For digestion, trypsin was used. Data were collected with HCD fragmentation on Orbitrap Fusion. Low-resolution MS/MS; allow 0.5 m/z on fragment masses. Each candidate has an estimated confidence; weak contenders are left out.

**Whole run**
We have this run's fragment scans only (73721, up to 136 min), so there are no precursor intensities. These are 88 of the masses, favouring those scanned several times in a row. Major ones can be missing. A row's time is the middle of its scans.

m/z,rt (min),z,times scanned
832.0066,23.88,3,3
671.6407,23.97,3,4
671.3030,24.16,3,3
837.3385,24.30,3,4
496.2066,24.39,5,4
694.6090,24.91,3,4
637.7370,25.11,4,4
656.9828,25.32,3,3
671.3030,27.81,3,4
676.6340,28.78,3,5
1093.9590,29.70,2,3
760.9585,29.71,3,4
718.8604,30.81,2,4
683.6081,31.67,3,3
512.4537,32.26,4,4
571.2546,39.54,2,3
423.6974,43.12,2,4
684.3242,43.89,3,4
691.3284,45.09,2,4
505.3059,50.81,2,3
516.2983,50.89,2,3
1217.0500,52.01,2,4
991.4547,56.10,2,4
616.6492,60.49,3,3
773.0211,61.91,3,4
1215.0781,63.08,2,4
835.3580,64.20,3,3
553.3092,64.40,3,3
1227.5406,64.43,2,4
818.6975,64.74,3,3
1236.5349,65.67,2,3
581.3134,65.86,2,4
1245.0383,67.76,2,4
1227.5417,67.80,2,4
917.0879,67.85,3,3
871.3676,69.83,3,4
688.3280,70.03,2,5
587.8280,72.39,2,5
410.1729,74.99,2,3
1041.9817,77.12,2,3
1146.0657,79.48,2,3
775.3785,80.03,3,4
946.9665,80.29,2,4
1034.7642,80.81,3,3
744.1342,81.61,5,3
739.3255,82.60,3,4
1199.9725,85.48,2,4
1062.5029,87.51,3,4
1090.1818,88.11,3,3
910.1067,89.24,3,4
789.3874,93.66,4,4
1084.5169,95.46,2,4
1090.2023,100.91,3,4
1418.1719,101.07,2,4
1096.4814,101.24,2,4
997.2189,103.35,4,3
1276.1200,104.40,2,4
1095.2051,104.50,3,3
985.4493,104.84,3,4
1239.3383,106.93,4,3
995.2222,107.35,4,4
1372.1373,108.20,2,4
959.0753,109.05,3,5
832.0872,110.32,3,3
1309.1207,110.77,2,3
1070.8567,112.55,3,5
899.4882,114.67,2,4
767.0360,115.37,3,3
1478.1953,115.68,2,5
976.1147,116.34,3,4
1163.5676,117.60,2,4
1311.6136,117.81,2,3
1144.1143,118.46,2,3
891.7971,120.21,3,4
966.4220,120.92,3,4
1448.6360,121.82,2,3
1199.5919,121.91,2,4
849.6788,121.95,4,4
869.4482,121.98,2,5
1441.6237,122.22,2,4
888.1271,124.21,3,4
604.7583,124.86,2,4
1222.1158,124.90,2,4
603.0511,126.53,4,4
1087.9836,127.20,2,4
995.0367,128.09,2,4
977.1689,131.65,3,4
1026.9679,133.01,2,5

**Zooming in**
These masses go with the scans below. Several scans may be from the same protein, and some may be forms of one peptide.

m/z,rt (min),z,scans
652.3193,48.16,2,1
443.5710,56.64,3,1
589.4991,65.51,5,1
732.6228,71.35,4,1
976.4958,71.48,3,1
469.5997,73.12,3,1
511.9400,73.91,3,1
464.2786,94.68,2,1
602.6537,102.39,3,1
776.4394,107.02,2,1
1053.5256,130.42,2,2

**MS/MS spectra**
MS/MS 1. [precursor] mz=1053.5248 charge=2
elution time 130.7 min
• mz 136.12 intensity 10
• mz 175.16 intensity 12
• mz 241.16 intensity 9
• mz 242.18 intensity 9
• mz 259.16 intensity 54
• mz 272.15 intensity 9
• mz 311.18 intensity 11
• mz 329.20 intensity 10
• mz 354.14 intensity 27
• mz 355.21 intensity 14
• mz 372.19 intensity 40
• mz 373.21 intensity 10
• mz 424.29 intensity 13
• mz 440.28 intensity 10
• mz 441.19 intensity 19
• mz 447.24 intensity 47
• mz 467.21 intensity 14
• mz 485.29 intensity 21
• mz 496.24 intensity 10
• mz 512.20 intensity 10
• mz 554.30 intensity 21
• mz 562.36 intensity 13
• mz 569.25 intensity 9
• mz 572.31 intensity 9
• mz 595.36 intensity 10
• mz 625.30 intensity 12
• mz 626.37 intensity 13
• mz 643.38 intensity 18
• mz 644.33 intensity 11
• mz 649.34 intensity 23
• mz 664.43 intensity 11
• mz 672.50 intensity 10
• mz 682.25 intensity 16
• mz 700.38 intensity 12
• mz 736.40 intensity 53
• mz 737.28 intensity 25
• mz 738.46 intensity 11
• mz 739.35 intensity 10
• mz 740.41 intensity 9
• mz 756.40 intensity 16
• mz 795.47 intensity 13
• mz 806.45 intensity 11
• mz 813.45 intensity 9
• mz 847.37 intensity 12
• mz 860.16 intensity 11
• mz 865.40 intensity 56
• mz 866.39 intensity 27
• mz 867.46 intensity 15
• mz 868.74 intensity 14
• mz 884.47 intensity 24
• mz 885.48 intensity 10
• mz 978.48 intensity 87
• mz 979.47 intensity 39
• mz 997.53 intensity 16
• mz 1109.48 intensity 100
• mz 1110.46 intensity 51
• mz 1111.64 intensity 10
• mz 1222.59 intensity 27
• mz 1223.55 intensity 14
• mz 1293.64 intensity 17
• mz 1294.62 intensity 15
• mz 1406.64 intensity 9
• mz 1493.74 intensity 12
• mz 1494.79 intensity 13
Fragment matches:
  175.16 y1 +R
  447.24 y4 +GSQ
  562.36 y5 +D
  649.34 y6 +S
  736.40 y7 +S
  865.40 y8 +E
  978.48 y9 +L
  1109.48 y10 +M
  1222.59 y11 +L
  1293.64 y12 +A
  1406.64 y13 +L
  1493.74 y14 +S
  259.16 b2 +EE
  372.19 b3 +I
  485.29 b4 +L
  700.38 b6 +QS
  813.45 b7 +L
  884.47 b8 +A
  997.53 b9 +L
  847.37 y8-H2O
  241.16 b2-H2O
  354.14 b3-H2O
  467.21 b4-H2O
  595.36 b5-H2O
  795.47 b7-H2O
  737.28 y7 iso1
  885.48 b8 iso1
  979.47 y9 iso1
  1110.46 y10 iso1
  1223.55 y11 iso1
  1294.62 y12 iso1
  1494.79 y14 iso1
Top candidate: EEILQSLALMLESSDGSQR
Confidence in the match: 0.99

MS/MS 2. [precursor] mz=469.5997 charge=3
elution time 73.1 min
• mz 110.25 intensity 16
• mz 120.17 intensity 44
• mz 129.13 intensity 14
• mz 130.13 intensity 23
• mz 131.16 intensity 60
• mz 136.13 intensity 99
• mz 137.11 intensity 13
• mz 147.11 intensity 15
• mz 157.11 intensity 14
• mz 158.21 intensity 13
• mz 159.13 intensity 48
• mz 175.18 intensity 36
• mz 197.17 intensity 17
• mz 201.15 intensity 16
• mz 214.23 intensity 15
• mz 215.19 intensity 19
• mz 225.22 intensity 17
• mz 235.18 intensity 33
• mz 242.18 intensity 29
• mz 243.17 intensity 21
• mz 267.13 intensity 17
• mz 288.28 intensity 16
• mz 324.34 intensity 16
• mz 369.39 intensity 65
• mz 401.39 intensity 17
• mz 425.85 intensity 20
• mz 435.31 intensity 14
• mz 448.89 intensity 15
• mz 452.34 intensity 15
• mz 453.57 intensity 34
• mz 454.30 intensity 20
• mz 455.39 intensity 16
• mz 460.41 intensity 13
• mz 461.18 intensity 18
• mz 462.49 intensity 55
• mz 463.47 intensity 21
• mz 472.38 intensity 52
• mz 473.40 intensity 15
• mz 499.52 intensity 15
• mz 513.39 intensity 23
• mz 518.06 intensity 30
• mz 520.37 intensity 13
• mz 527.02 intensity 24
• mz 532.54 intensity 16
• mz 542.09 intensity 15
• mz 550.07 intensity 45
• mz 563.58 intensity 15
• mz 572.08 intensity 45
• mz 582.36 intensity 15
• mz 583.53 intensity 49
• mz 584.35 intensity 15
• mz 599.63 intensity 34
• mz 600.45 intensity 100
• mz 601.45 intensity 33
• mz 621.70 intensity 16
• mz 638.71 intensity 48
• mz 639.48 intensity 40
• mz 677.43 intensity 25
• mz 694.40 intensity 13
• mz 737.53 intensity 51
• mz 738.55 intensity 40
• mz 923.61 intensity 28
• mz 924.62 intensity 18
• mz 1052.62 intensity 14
Fragment matches:
  175.18 y1 +R
  288.28 y2 +L
  401.39 y3 +L
  472.38 y4 +A
  600.45 y5 +Q
  737.53 y6 +H
  369.39 y6(2+)
  923.61 y7 +W
  462.49 y7(2+)
  1052.62 y8 +E
  527.02 y8(2+)
  583.53 y9(2+) +L
  242.18 b2 +LQ
  225.22 b2-NH3
  214.23 a2
  110.25 H immonium
  159.13 W immonium
  473.40 y4 iso1
  601.45 y5 iso1
  924.62 y7 iso1
Top candidate: LQLEWHQALLR
Confidence in the match: 0.99

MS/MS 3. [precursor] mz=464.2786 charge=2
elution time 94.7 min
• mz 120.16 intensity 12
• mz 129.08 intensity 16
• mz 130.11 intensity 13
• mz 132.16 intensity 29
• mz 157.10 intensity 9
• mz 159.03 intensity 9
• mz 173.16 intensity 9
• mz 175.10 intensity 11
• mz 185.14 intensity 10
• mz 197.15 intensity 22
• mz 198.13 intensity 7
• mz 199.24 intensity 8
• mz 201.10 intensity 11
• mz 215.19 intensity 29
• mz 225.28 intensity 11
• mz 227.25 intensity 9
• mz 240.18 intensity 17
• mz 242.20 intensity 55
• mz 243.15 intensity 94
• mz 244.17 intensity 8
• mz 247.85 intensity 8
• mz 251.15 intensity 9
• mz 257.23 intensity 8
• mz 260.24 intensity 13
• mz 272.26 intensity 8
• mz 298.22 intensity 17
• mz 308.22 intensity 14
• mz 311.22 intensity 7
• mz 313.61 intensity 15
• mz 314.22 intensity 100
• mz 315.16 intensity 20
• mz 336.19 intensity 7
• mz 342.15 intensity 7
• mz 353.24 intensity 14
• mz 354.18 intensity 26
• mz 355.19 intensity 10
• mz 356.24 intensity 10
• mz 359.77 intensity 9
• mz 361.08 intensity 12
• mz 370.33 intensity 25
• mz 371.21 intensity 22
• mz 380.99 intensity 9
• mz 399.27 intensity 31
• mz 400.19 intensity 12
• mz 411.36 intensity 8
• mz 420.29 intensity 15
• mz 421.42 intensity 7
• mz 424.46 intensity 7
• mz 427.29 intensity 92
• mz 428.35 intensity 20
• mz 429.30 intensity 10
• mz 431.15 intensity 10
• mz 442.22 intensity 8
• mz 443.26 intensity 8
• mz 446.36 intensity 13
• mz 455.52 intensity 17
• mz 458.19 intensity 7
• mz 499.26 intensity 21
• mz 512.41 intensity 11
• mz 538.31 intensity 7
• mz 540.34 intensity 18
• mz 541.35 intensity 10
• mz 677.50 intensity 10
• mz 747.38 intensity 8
Fragment matches:
  132.16 y1 +L
  260.24 y2 +Q
  243.15 b2 +IE
  314.22 b3 +A
  427.29 b4 +L
  540.34 b5 +I
  242.20 y2-H2O
  215.19 a2
  455.52 p-H2O(2+)
  428.35 b4 iso1
Top candidate: IEALIQQL
Confidence in the match: 0.99

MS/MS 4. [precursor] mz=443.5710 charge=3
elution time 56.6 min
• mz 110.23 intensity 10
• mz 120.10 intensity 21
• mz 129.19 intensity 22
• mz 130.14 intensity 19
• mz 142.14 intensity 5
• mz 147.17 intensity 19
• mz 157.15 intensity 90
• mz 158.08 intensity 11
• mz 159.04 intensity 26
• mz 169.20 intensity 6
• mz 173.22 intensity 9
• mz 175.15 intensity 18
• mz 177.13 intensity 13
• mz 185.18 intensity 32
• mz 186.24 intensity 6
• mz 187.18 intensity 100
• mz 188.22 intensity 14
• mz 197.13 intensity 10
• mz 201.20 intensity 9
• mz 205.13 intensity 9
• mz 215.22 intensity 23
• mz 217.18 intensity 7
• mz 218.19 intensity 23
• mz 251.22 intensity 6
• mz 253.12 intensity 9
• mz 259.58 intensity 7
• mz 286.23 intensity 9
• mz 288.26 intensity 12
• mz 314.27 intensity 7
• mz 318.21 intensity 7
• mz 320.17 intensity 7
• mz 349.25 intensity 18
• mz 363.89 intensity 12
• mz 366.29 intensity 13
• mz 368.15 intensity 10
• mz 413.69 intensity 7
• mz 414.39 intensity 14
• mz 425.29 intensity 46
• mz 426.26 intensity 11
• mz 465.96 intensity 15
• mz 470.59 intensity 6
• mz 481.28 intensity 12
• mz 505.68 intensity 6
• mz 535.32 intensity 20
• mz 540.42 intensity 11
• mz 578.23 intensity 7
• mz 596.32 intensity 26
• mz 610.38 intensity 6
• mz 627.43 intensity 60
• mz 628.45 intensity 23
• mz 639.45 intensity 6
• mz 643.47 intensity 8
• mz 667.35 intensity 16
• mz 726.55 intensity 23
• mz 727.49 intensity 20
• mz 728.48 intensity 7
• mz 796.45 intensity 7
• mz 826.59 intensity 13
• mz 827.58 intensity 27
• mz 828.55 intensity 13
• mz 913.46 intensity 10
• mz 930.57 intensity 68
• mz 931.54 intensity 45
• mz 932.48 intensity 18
Fragment matches:
  175.15 y1 +R
  288.26 y2 +I
  425.29 y3 +H
  540.42 y4 +D
  627.43 y5 +S
  314.27 y5(2+)
  726.55 y6 +V
  363.89 y6(2+)
  827.58 y7 +T
  414.39 y7(2+)
  930.57 y8 +C
  465.96 y8(2+)
  185.18 b2 +AL
  286.23 b3 +T
  578.23 b11(2+)
  610.38 y5-NH3
  157.15 a2 or y1-H2O
  110.23 H immonium
  426.26 y3 iso1
  628.45 y5 iso1
  828.55 y7 iso1
  931.54 y8 iso1
Top candidate: ALTICTVSDHIR
Confidence in the match: 0.90

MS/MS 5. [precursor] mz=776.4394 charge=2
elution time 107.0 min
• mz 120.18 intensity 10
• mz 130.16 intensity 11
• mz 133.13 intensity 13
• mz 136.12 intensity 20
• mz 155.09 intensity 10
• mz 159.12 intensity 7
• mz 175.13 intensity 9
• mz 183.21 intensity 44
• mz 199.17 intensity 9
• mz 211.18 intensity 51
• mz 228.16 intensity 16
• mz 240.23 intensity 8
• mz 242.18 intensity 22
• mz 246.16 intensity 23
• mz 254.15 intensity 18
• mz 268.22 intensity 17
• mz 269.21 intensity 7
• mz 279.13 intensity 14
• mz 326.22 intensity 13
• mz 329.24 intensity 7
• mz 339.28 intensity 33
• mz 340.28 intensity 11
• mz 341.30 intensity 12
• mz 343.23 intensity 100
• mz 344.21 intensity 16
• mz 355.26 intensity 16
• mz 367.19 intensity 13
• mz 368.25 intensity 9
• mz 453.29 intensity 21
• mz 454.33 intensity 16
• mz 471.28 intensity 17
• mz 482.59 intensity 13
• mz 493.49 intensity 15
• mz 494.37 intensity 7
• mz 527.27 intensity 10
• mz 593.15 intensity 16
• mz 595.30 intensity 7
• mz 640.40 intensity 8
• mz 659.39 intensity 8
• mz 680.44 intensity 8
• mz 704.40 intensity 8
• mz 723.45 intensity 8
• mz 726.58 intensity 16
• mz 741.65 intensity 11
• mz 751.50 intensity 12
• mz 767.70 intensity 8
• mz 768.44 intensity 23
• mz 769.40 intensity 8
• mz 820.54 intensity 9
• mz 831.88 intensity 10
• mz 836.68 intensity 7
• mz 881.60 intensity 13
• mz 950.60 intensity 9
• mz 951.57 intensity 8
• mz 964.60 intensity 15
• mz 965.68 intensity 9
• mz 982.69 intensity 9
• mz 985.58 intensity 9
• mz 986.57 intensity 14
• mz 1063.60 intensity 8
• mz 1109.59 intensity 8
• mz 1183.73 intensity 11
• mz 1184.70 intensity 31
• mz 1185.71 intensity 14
Fragment matches:
  133.13 y1 +N
  246.16 y2 +L
  343.23 y3 +P
  471.28 y4 +Q
  242.18 b2 +LQ
  355.26 b3 +L
  454.33 b4 +V
  768.44 b7 +ENA
  881.60 b8 +L
  982.69 b9 +T
  228.16 y2-H2O
  326.22 y3-NH3
  453.29 y4-H2O
  680.44 b6-NH3
  751.50 b7-NH3
  964.60 b9-H2O
  1063.60 b10-H2O
  767.70 p-H2O(2+)
  769.40 b7 iso1
  965.68 b9-H2O iso1
Top candidate: LQLVENALTVQPLN
Confidence in the match: 0.99

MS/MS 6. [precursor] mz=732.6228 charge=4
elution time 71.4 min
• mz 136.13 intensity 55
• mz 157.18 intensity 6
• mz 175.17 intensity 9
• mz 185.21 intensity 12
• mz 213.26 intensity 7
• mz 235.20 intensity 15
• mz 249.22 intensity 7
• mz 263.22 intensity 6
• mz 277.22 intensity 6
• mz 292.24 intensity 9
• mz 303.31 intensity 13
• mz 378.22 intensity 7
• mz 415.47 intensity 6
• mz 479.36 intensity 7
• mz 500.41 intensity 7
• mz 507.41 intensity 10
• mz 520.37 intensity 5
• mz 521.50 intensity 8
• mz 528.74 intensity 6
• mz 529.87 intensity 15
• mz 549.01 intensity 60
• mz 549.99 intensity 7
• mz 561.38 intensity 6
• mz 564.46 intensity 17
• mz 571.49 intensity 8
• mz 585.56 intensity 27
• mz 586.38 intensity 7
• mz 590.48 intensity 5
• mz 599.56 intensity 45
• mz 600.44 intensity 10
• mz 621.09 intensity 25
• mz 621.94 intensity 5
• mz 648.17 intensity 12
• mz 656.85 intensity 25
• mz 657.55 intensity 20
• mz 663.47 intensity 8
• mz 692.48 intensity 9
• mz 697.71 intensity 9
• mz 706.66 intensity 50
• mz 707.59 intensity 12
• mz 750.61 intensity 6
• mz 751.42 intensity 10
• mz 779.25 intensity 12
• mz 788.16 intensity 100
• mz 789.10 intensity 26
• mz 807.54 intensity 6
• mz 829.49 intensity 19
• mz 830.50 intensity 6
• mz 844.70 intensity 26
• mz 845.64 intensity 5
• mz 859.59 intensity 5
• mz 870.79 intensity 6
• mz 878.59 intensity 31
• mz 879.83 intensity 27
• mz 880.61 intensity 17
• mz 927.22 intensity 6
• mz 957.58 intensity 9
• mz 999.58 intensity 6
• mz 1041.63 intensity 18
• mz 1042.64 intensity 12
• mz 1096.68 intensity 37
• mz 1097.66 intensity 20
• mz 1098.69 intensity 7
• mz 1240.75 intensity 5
Fragment matches:
  175.17 y1 +R
  303.31 y2 +K
  561.38 y4 +EE
  692.48 y5 +M
  829.49 y6 +H
  999.58 y8 +GL
  500.41 y8(2+)
  1096.68 y9 +P
  549.01 y9(2+)
  599.56 y10(2+) +T
  656.85 y11(2+) +D
  706.66 y12(2+) +V
  788.16 y13(2+) +Y
  844.70 y14(2+) +I
  213.26 b2 +IV
  520.37 b5 +GIH
  807.54 b8 +TEG
  878.59 b9 +A
  1041.63 b10 +Y
  521.50 b10(2+)
  585.56 b11(2+) +Q
  1240.75 b12 +A
  621.09 b12(2+)
  157.18 y1-H2O
  185.21 a2
  136.13 Y immonium
  830.50 y6 iso1
  1042.64 b10 iso1
  1097.66 y9 iso1
Top candidate: IVGIHTEGAYQAIYVDTPGLHMEEKR
Confidence in the match: 0.99

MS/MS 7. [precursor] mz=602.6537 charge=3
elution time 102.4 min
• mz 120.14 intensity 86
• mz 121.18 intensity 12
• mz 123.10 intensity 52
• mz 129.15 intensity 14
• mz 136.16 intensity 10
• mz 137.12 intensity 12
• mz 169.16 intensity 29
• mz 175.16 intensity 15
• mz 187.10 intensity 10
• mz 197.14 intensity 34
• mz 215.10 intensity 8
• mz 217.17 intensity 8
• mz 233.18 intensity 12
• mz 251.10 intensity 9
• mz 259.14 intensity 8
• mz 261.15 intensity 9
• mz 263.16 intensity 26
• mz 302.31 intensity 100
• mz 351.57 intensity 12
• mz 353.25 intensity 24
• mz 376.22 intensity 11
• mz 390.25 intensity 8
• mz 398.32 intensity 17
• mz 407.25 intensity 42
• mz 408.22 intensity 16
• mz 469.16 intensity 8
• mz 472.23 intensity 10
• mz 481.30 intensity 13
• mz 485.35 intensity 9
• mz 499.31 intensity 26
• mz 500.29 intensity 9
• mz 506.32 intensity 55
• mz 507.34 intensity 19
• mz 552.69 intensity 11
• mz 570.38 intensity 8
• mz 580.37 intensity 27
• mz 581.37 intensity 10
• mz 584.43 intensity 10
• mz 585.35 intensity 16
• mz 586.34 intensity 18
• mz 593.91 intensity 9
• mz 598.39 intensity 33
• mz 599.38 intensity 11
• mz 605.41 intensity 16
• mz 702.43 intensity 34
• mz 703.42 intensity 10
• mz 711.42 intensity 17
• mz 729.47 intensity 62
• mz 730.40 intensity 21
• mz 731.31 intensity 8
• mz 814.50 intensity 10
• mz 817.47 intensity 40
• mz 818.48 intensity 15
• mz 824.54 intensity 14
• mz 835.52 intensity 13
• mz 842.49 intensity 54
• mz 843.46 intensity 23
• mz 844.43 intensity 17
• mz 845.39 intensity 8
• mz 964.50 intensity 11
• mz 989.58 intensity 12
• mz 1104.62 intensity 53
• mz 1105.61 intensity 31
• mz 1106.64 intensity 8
Fragment matches:
  175.16 y1 +R
  407.25 y3 +MT
  506.32 y4 +V
  302.31 y5(2+) +P
  702.43 y6 +V
  817.47 y7 +D
  964.50 y8 +F
  261.15 b2 +LF
  398.32 b3 +H
  499.31 b4 +T
  598.39 b5 +V
  729.47 b6 +M
  842.49 b7 +L
  989.58 b8 +F
  1104.62 b9 +D
  552.69 b9(2+)
  259.14 y2-NH3
  390.25 y3-NH3
  585.35 y5-H2O
  586.34 y5-NH3
  481.30 b4-H2O
  580.37 b5-H2O
  711.42 b6-H2O
  233.18 a2
  570.38 a5
  120.14 F immonium
  408.22 y3 iso1
  500.29 b4 iso1
  507.34 y4 iso1
  581.37 b5-H2O iso1
  599.38 b5 iso1
  703.42 y6 iso1
  730.40 b6 iso1
  818.48 y7 iso1
  843.46 b7 iso1
  1105.61 b9 iso1
Top candidate: LFHTVMLFDVPVMTR
Confidence in the match: 0.99

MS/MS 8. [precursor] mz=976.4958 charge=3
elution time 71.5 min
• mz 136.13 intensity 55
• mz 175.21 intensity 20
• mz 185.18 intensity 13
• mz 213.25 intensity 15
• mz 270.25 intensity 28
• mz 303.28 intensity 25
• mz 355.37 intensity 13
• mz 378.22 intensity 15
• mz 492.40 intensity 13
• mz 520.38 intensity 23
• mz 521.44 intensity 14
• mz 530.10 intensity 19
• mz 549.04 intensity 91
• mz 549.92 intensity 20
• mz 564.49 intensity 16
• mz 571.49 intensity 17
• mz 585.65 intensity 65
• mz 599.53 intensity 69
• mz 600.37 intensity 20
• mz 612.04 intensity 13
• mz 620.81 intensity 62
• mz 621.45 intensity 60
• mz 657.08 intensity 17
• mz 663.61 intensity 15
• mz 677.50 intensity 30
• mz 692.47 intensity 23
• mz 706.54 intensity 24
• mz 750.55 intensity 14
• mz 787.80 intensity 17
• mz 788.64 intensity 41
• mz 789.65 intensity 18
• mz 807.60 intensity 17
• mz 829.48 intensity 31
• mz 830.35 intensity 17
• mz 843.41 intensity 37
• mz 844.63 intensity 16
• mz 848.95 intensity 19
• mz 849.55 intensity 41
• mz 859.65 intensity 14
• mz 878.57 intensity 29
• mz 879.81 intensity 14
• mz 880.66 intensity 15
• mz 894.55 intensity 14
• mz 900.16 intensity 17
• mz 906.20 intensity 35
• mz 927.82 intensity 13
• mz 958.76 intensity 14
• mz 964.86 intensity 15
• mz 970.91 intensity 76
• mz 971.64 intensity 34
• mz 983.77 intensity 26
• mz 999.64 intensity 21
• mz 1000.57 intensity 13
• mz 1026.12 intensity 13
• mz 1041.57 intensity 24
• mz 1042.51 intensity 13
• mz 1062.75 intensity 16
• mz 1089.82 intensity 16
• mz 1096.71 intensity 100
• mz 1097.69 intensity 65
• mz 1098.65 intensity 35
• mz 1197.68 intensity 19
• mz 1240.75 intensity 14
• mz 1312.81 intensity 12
The same neutral mass as scan 6, in a different charge state and at about the same time. Shared peaks include that scan's y5, y6, y8, y9, y9(2+), y10(2+), y11(2+) and y12(2+).
Fragment matches:
  175.21 y1 +R
  303.28 y2 +K
  692.47 y5 +MEE
  829.48 y6 +H
  999.64 y8 +GL
  1096.71 y9 +P
  549.04 y9(2+)
  1197.68 y10 +T
  599.53 y10(2+)
  1312.81 y11 +D
  657.08 y11(2+)
  706.54 y12(2+) +V
  1089.82 y19(2+)
  849.55 y22(3+) +HTE
  906.20 y24(3+) +GI
  213.25 b2 +IV
  270.25 b3 +G
  520.38 b5 +IH
  621.45 b6 +T
  807.60 b8 +EG
  878.57 b9 +A
  1041.57 b10 +Y
  585.65 b11(2+) +Q
  1240.75 b12 +A
  620.81 b12(2+)
  677.50 b13(2+) +I
  185.18 a2
  355.37 a4
  492.40 a5
  970.91 p-H2O(3+)
  136.13 Y immonium
  830.35 y6 iso1
  1000.57 y8 iso1
  1042.51 b10 iso1
  1097.69 y9 iso1
Top candidate: IVGIHTEGAYQAIYVDTPGLHMEEKR
Confidence in the match: 0.99

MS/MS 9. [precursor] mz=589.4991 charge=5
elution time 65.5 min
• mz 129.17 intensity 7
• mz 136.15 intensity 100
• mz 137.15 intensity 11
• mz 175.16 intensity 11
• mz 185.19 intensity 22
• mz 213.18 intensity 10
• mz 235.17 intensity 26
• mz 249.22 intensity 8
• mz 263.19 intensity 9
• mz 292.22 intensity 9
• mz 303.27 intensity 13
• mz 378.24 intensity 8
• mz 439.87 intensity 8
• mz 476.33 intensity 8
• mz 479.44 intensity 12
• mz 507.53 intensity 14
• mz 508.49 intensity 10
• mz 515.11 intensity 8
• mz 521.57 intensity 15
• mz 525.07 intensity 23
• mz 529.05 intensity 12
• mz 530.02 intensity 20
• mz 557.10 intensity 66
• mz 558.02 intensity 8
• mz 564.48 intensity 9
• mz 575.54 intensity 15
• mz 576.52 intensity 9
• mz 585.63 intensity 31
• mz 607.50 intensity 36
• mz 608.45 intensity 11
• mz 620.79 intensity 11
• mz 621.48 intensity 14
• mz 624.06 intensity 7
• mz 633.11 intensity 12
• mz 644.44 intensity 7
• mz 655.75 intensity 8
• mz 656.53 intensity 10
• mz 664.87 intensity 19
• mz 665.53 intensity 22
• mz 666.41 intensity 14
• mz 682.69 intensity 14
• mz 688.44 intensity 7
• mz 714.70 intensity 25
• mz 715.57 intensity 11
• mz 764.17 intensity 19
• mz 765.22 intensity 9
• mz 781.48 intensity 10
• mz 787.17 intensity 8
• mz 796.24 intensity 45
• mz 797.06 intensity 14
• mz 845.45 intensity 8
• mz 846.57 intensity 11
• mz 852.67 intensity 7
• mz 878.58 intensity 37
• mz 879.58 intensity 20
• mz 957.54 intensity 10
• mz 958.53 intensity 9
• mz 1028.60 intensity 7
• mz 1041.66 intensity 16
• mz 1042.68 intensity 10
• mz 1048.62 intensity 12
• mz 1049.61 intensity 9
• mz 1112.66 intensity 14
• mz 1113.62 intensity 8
Compared with scan 8, this peptide measures about 15.99 Da heavier. The peaks in common include scan 8's b2, b6, b9, b10, b11(2+), y1 and y2. Shifted by that mass, divided by the ion's charge: scan 8's y6 to 845.45, y9 to 1112.66, y9(2+) to 557.10, y10(2+) to 607.50, y11(2+) to 664.87.
Fragment matches:
  175.16 y1 +R
  303.27 y2 +K
  845.45 y6
  958.53 y7 +L
  1112.66 y9 +PG
  557.10 y9(2+)
  607.50 y10(2+) +T
  664.87 y11(2+) +D
  796.24 y13(2+) +YV
  852.67 y14(2+) +I
  213.18 b2 +IV
  621.48 b6
  878.58 b9 +EGA
  439.87 b9(2+)
  1041.66 b10 +Y
  521.57 b10(2+)
  585.63 b11(2+) +Q
  787.17 y13-H2O(2+)
  185.19 a2
  136.15 Y immonium
  879.58 b9 iso1
  1042.68 b10 iso1
  1113.62 y9 iso1
Top candidate: IVGIHTEGAYQAIYVDTPGLHM(ox)EEKR
Confidence in the match: 0.99

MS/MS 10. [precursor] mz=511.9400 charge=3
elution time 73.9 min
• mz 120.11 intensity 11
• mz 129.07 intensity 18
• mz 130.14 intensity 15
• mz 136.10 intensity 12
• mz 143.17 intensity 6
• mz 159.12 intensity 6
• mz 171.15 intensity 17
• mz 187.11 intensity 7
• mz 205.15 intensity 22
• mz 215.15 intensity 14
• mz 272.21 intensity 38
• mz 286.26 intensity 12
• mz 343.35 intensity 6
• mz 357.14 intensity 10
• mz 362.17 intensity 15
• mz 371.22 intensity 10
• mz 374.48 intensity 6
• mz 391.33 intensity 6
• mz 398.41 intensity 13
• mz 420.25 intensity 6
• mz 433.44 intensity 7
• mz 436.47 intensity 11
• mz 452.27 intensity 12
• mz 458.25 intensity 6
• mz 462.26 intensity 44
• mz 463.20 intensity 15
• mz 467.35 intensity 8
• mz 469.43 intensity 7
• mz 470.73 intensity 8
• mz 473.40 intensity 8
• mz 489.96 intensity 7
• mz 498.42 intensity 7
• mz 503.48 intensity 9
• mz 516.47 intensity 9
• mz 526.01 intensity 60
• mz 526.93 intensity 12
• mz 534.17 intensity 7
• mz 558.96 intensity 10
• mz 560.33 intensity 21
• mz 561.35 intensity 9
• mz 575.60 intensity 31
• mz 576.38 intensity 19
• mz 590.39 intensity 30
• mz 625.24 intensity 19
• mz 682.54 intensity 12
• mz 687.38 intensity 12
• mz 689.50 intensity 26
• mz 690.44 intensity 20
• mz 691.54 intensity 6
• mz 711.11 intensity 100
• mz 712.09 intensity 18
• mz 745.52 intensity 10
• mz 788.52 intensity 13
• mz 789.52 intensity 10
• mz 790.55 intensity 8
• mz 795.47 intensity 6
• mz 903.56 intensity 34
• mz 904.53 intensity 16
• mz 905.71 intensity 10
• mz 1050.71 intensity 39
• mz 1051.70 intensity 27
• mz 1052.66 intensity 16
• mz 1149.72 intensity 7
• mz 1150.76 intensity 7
Fragment matches:
  462.26 y4
  590.39 y5 +K
  689.50 y6 +V
  788.52 y7 +V
  903.56 y8 +D
  452.27 y8(2+)
  1050.71 y9 +F
  526.01 y9(2+)
  1149.72 y10 +V
  575.60 y10(2+)
  625.24 y11(2+) +V
  682.54 y12(2+) +D
  711.11 y13(2+) +G
  171.15 b2 +IG
  286.26 b3 +D
  143.17 a2
  120.11 F immonium
  463.20 y4 iso1
  904.53 y8 iso1
  1051.70 y9 iso1
Top candidate: IGDVVFDVVKPCSR
Confidence in the match: 0.90

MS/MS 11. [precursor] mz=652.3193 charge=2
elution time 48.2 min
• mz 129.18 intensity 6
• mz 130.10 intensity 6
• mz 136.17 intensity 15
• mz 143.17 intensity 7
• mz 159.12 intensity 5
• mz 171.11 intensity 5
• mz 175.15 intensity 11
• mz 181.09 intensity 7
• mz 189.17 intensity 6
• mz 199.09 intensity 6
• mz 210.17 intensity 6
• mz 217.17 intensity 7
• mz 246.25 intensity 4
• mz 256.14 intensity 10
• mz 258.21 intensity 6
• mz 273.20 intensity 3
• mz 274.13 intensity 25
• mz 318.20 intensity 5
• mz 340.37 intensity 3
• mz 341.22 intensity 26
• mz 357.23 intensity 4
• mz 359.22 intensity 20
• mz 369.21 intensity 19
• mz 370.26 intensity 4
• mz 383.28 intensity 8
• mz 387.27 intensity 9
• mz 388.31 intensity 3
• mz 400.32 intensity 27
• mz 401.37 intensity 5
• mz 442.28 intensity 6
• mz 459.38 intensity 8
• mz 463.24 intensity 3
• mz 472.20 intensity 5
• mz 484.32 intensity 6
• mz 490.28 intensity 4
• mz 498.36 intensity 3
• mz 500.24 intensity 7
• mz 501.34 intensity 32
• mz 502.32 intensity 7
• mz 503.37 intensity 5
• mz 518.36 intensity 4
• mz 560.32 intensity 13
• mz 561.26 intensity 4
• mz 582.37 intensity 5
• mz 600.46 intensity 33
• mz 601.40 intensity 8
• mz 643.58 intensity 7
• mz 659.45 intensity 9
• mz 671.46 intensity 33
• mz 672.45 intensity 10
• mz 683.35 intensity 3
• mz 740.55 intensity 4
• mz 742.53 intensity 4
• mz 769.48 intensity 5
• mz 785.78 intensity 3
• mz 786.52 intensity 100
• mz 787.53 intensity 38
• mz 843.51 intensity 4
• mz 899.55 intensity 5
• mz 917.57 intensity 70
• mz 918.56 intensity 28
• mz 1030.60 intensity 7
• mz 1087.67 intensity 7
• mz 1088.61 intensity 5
Fragment matches:
  175.15 y1 +R
  400.32 y3 +PQ
  501.34 y4 +T
  600.46 y5 +V
  671.46 y6 +A
  786.52 y7 +N(deam)
  917.57 y8 +M
  459.38 y8(2+)
  1030.60 y9 +L
  1087.67 y10 +G
  217.17 b2 +ES
  274.13 b3 +G
  387.27 b4 +L
  518.36 b5 +M
  383.28 y3-NH3
  484.32 y4-NH3
  582.37 y5-H2O
  769.48 y7-NH3
  899.55 y8-H2O
  199.09 b2-H2O
  256.14 b3-H2O
  369.21 b4-H2O
  500.24 b5-H2O
  189.17 a2
  246.25 a3
  359.22 a4
  490.28 a5
  388.31 b4 iso1
  401.37 y3 iso1
  502.32 y4 iso1
  601.40 y5 iso1
  672.45 y6 iso1
  787.53 y7 iso1
  918.56 y8 iso1
  1088.61 y10 iso1
Top candidate: ESGLMN(deam)AVTPQR
Confidence in the match: 0.90

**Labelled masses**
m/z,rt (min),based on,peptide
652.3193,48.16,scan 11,ESGLMN(deam)AVTPQR
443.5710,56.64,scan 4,ALTICTVSDHIR
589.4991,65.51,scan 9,IVGIHTEGAYQAIYVDTPGLHM(ox)EEKR
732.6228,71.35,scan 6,IVGIHTEGAYQAIYVDTPGLHMEEKR
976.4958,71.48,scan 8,IVGIHTEGAYQAIYVDTPGLHMEEKR
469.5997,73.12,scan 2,LQLEWHQALLR
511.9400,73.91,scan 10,IGDVVFDVVKPCSR
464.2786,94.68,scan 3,IEALIQQL
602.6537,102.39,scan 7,LFHTVMLFDVPVMTR
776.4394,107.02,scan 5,LQLVENALTVQPLN
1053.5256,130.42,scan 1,EEILQSLALMLESSDGSQR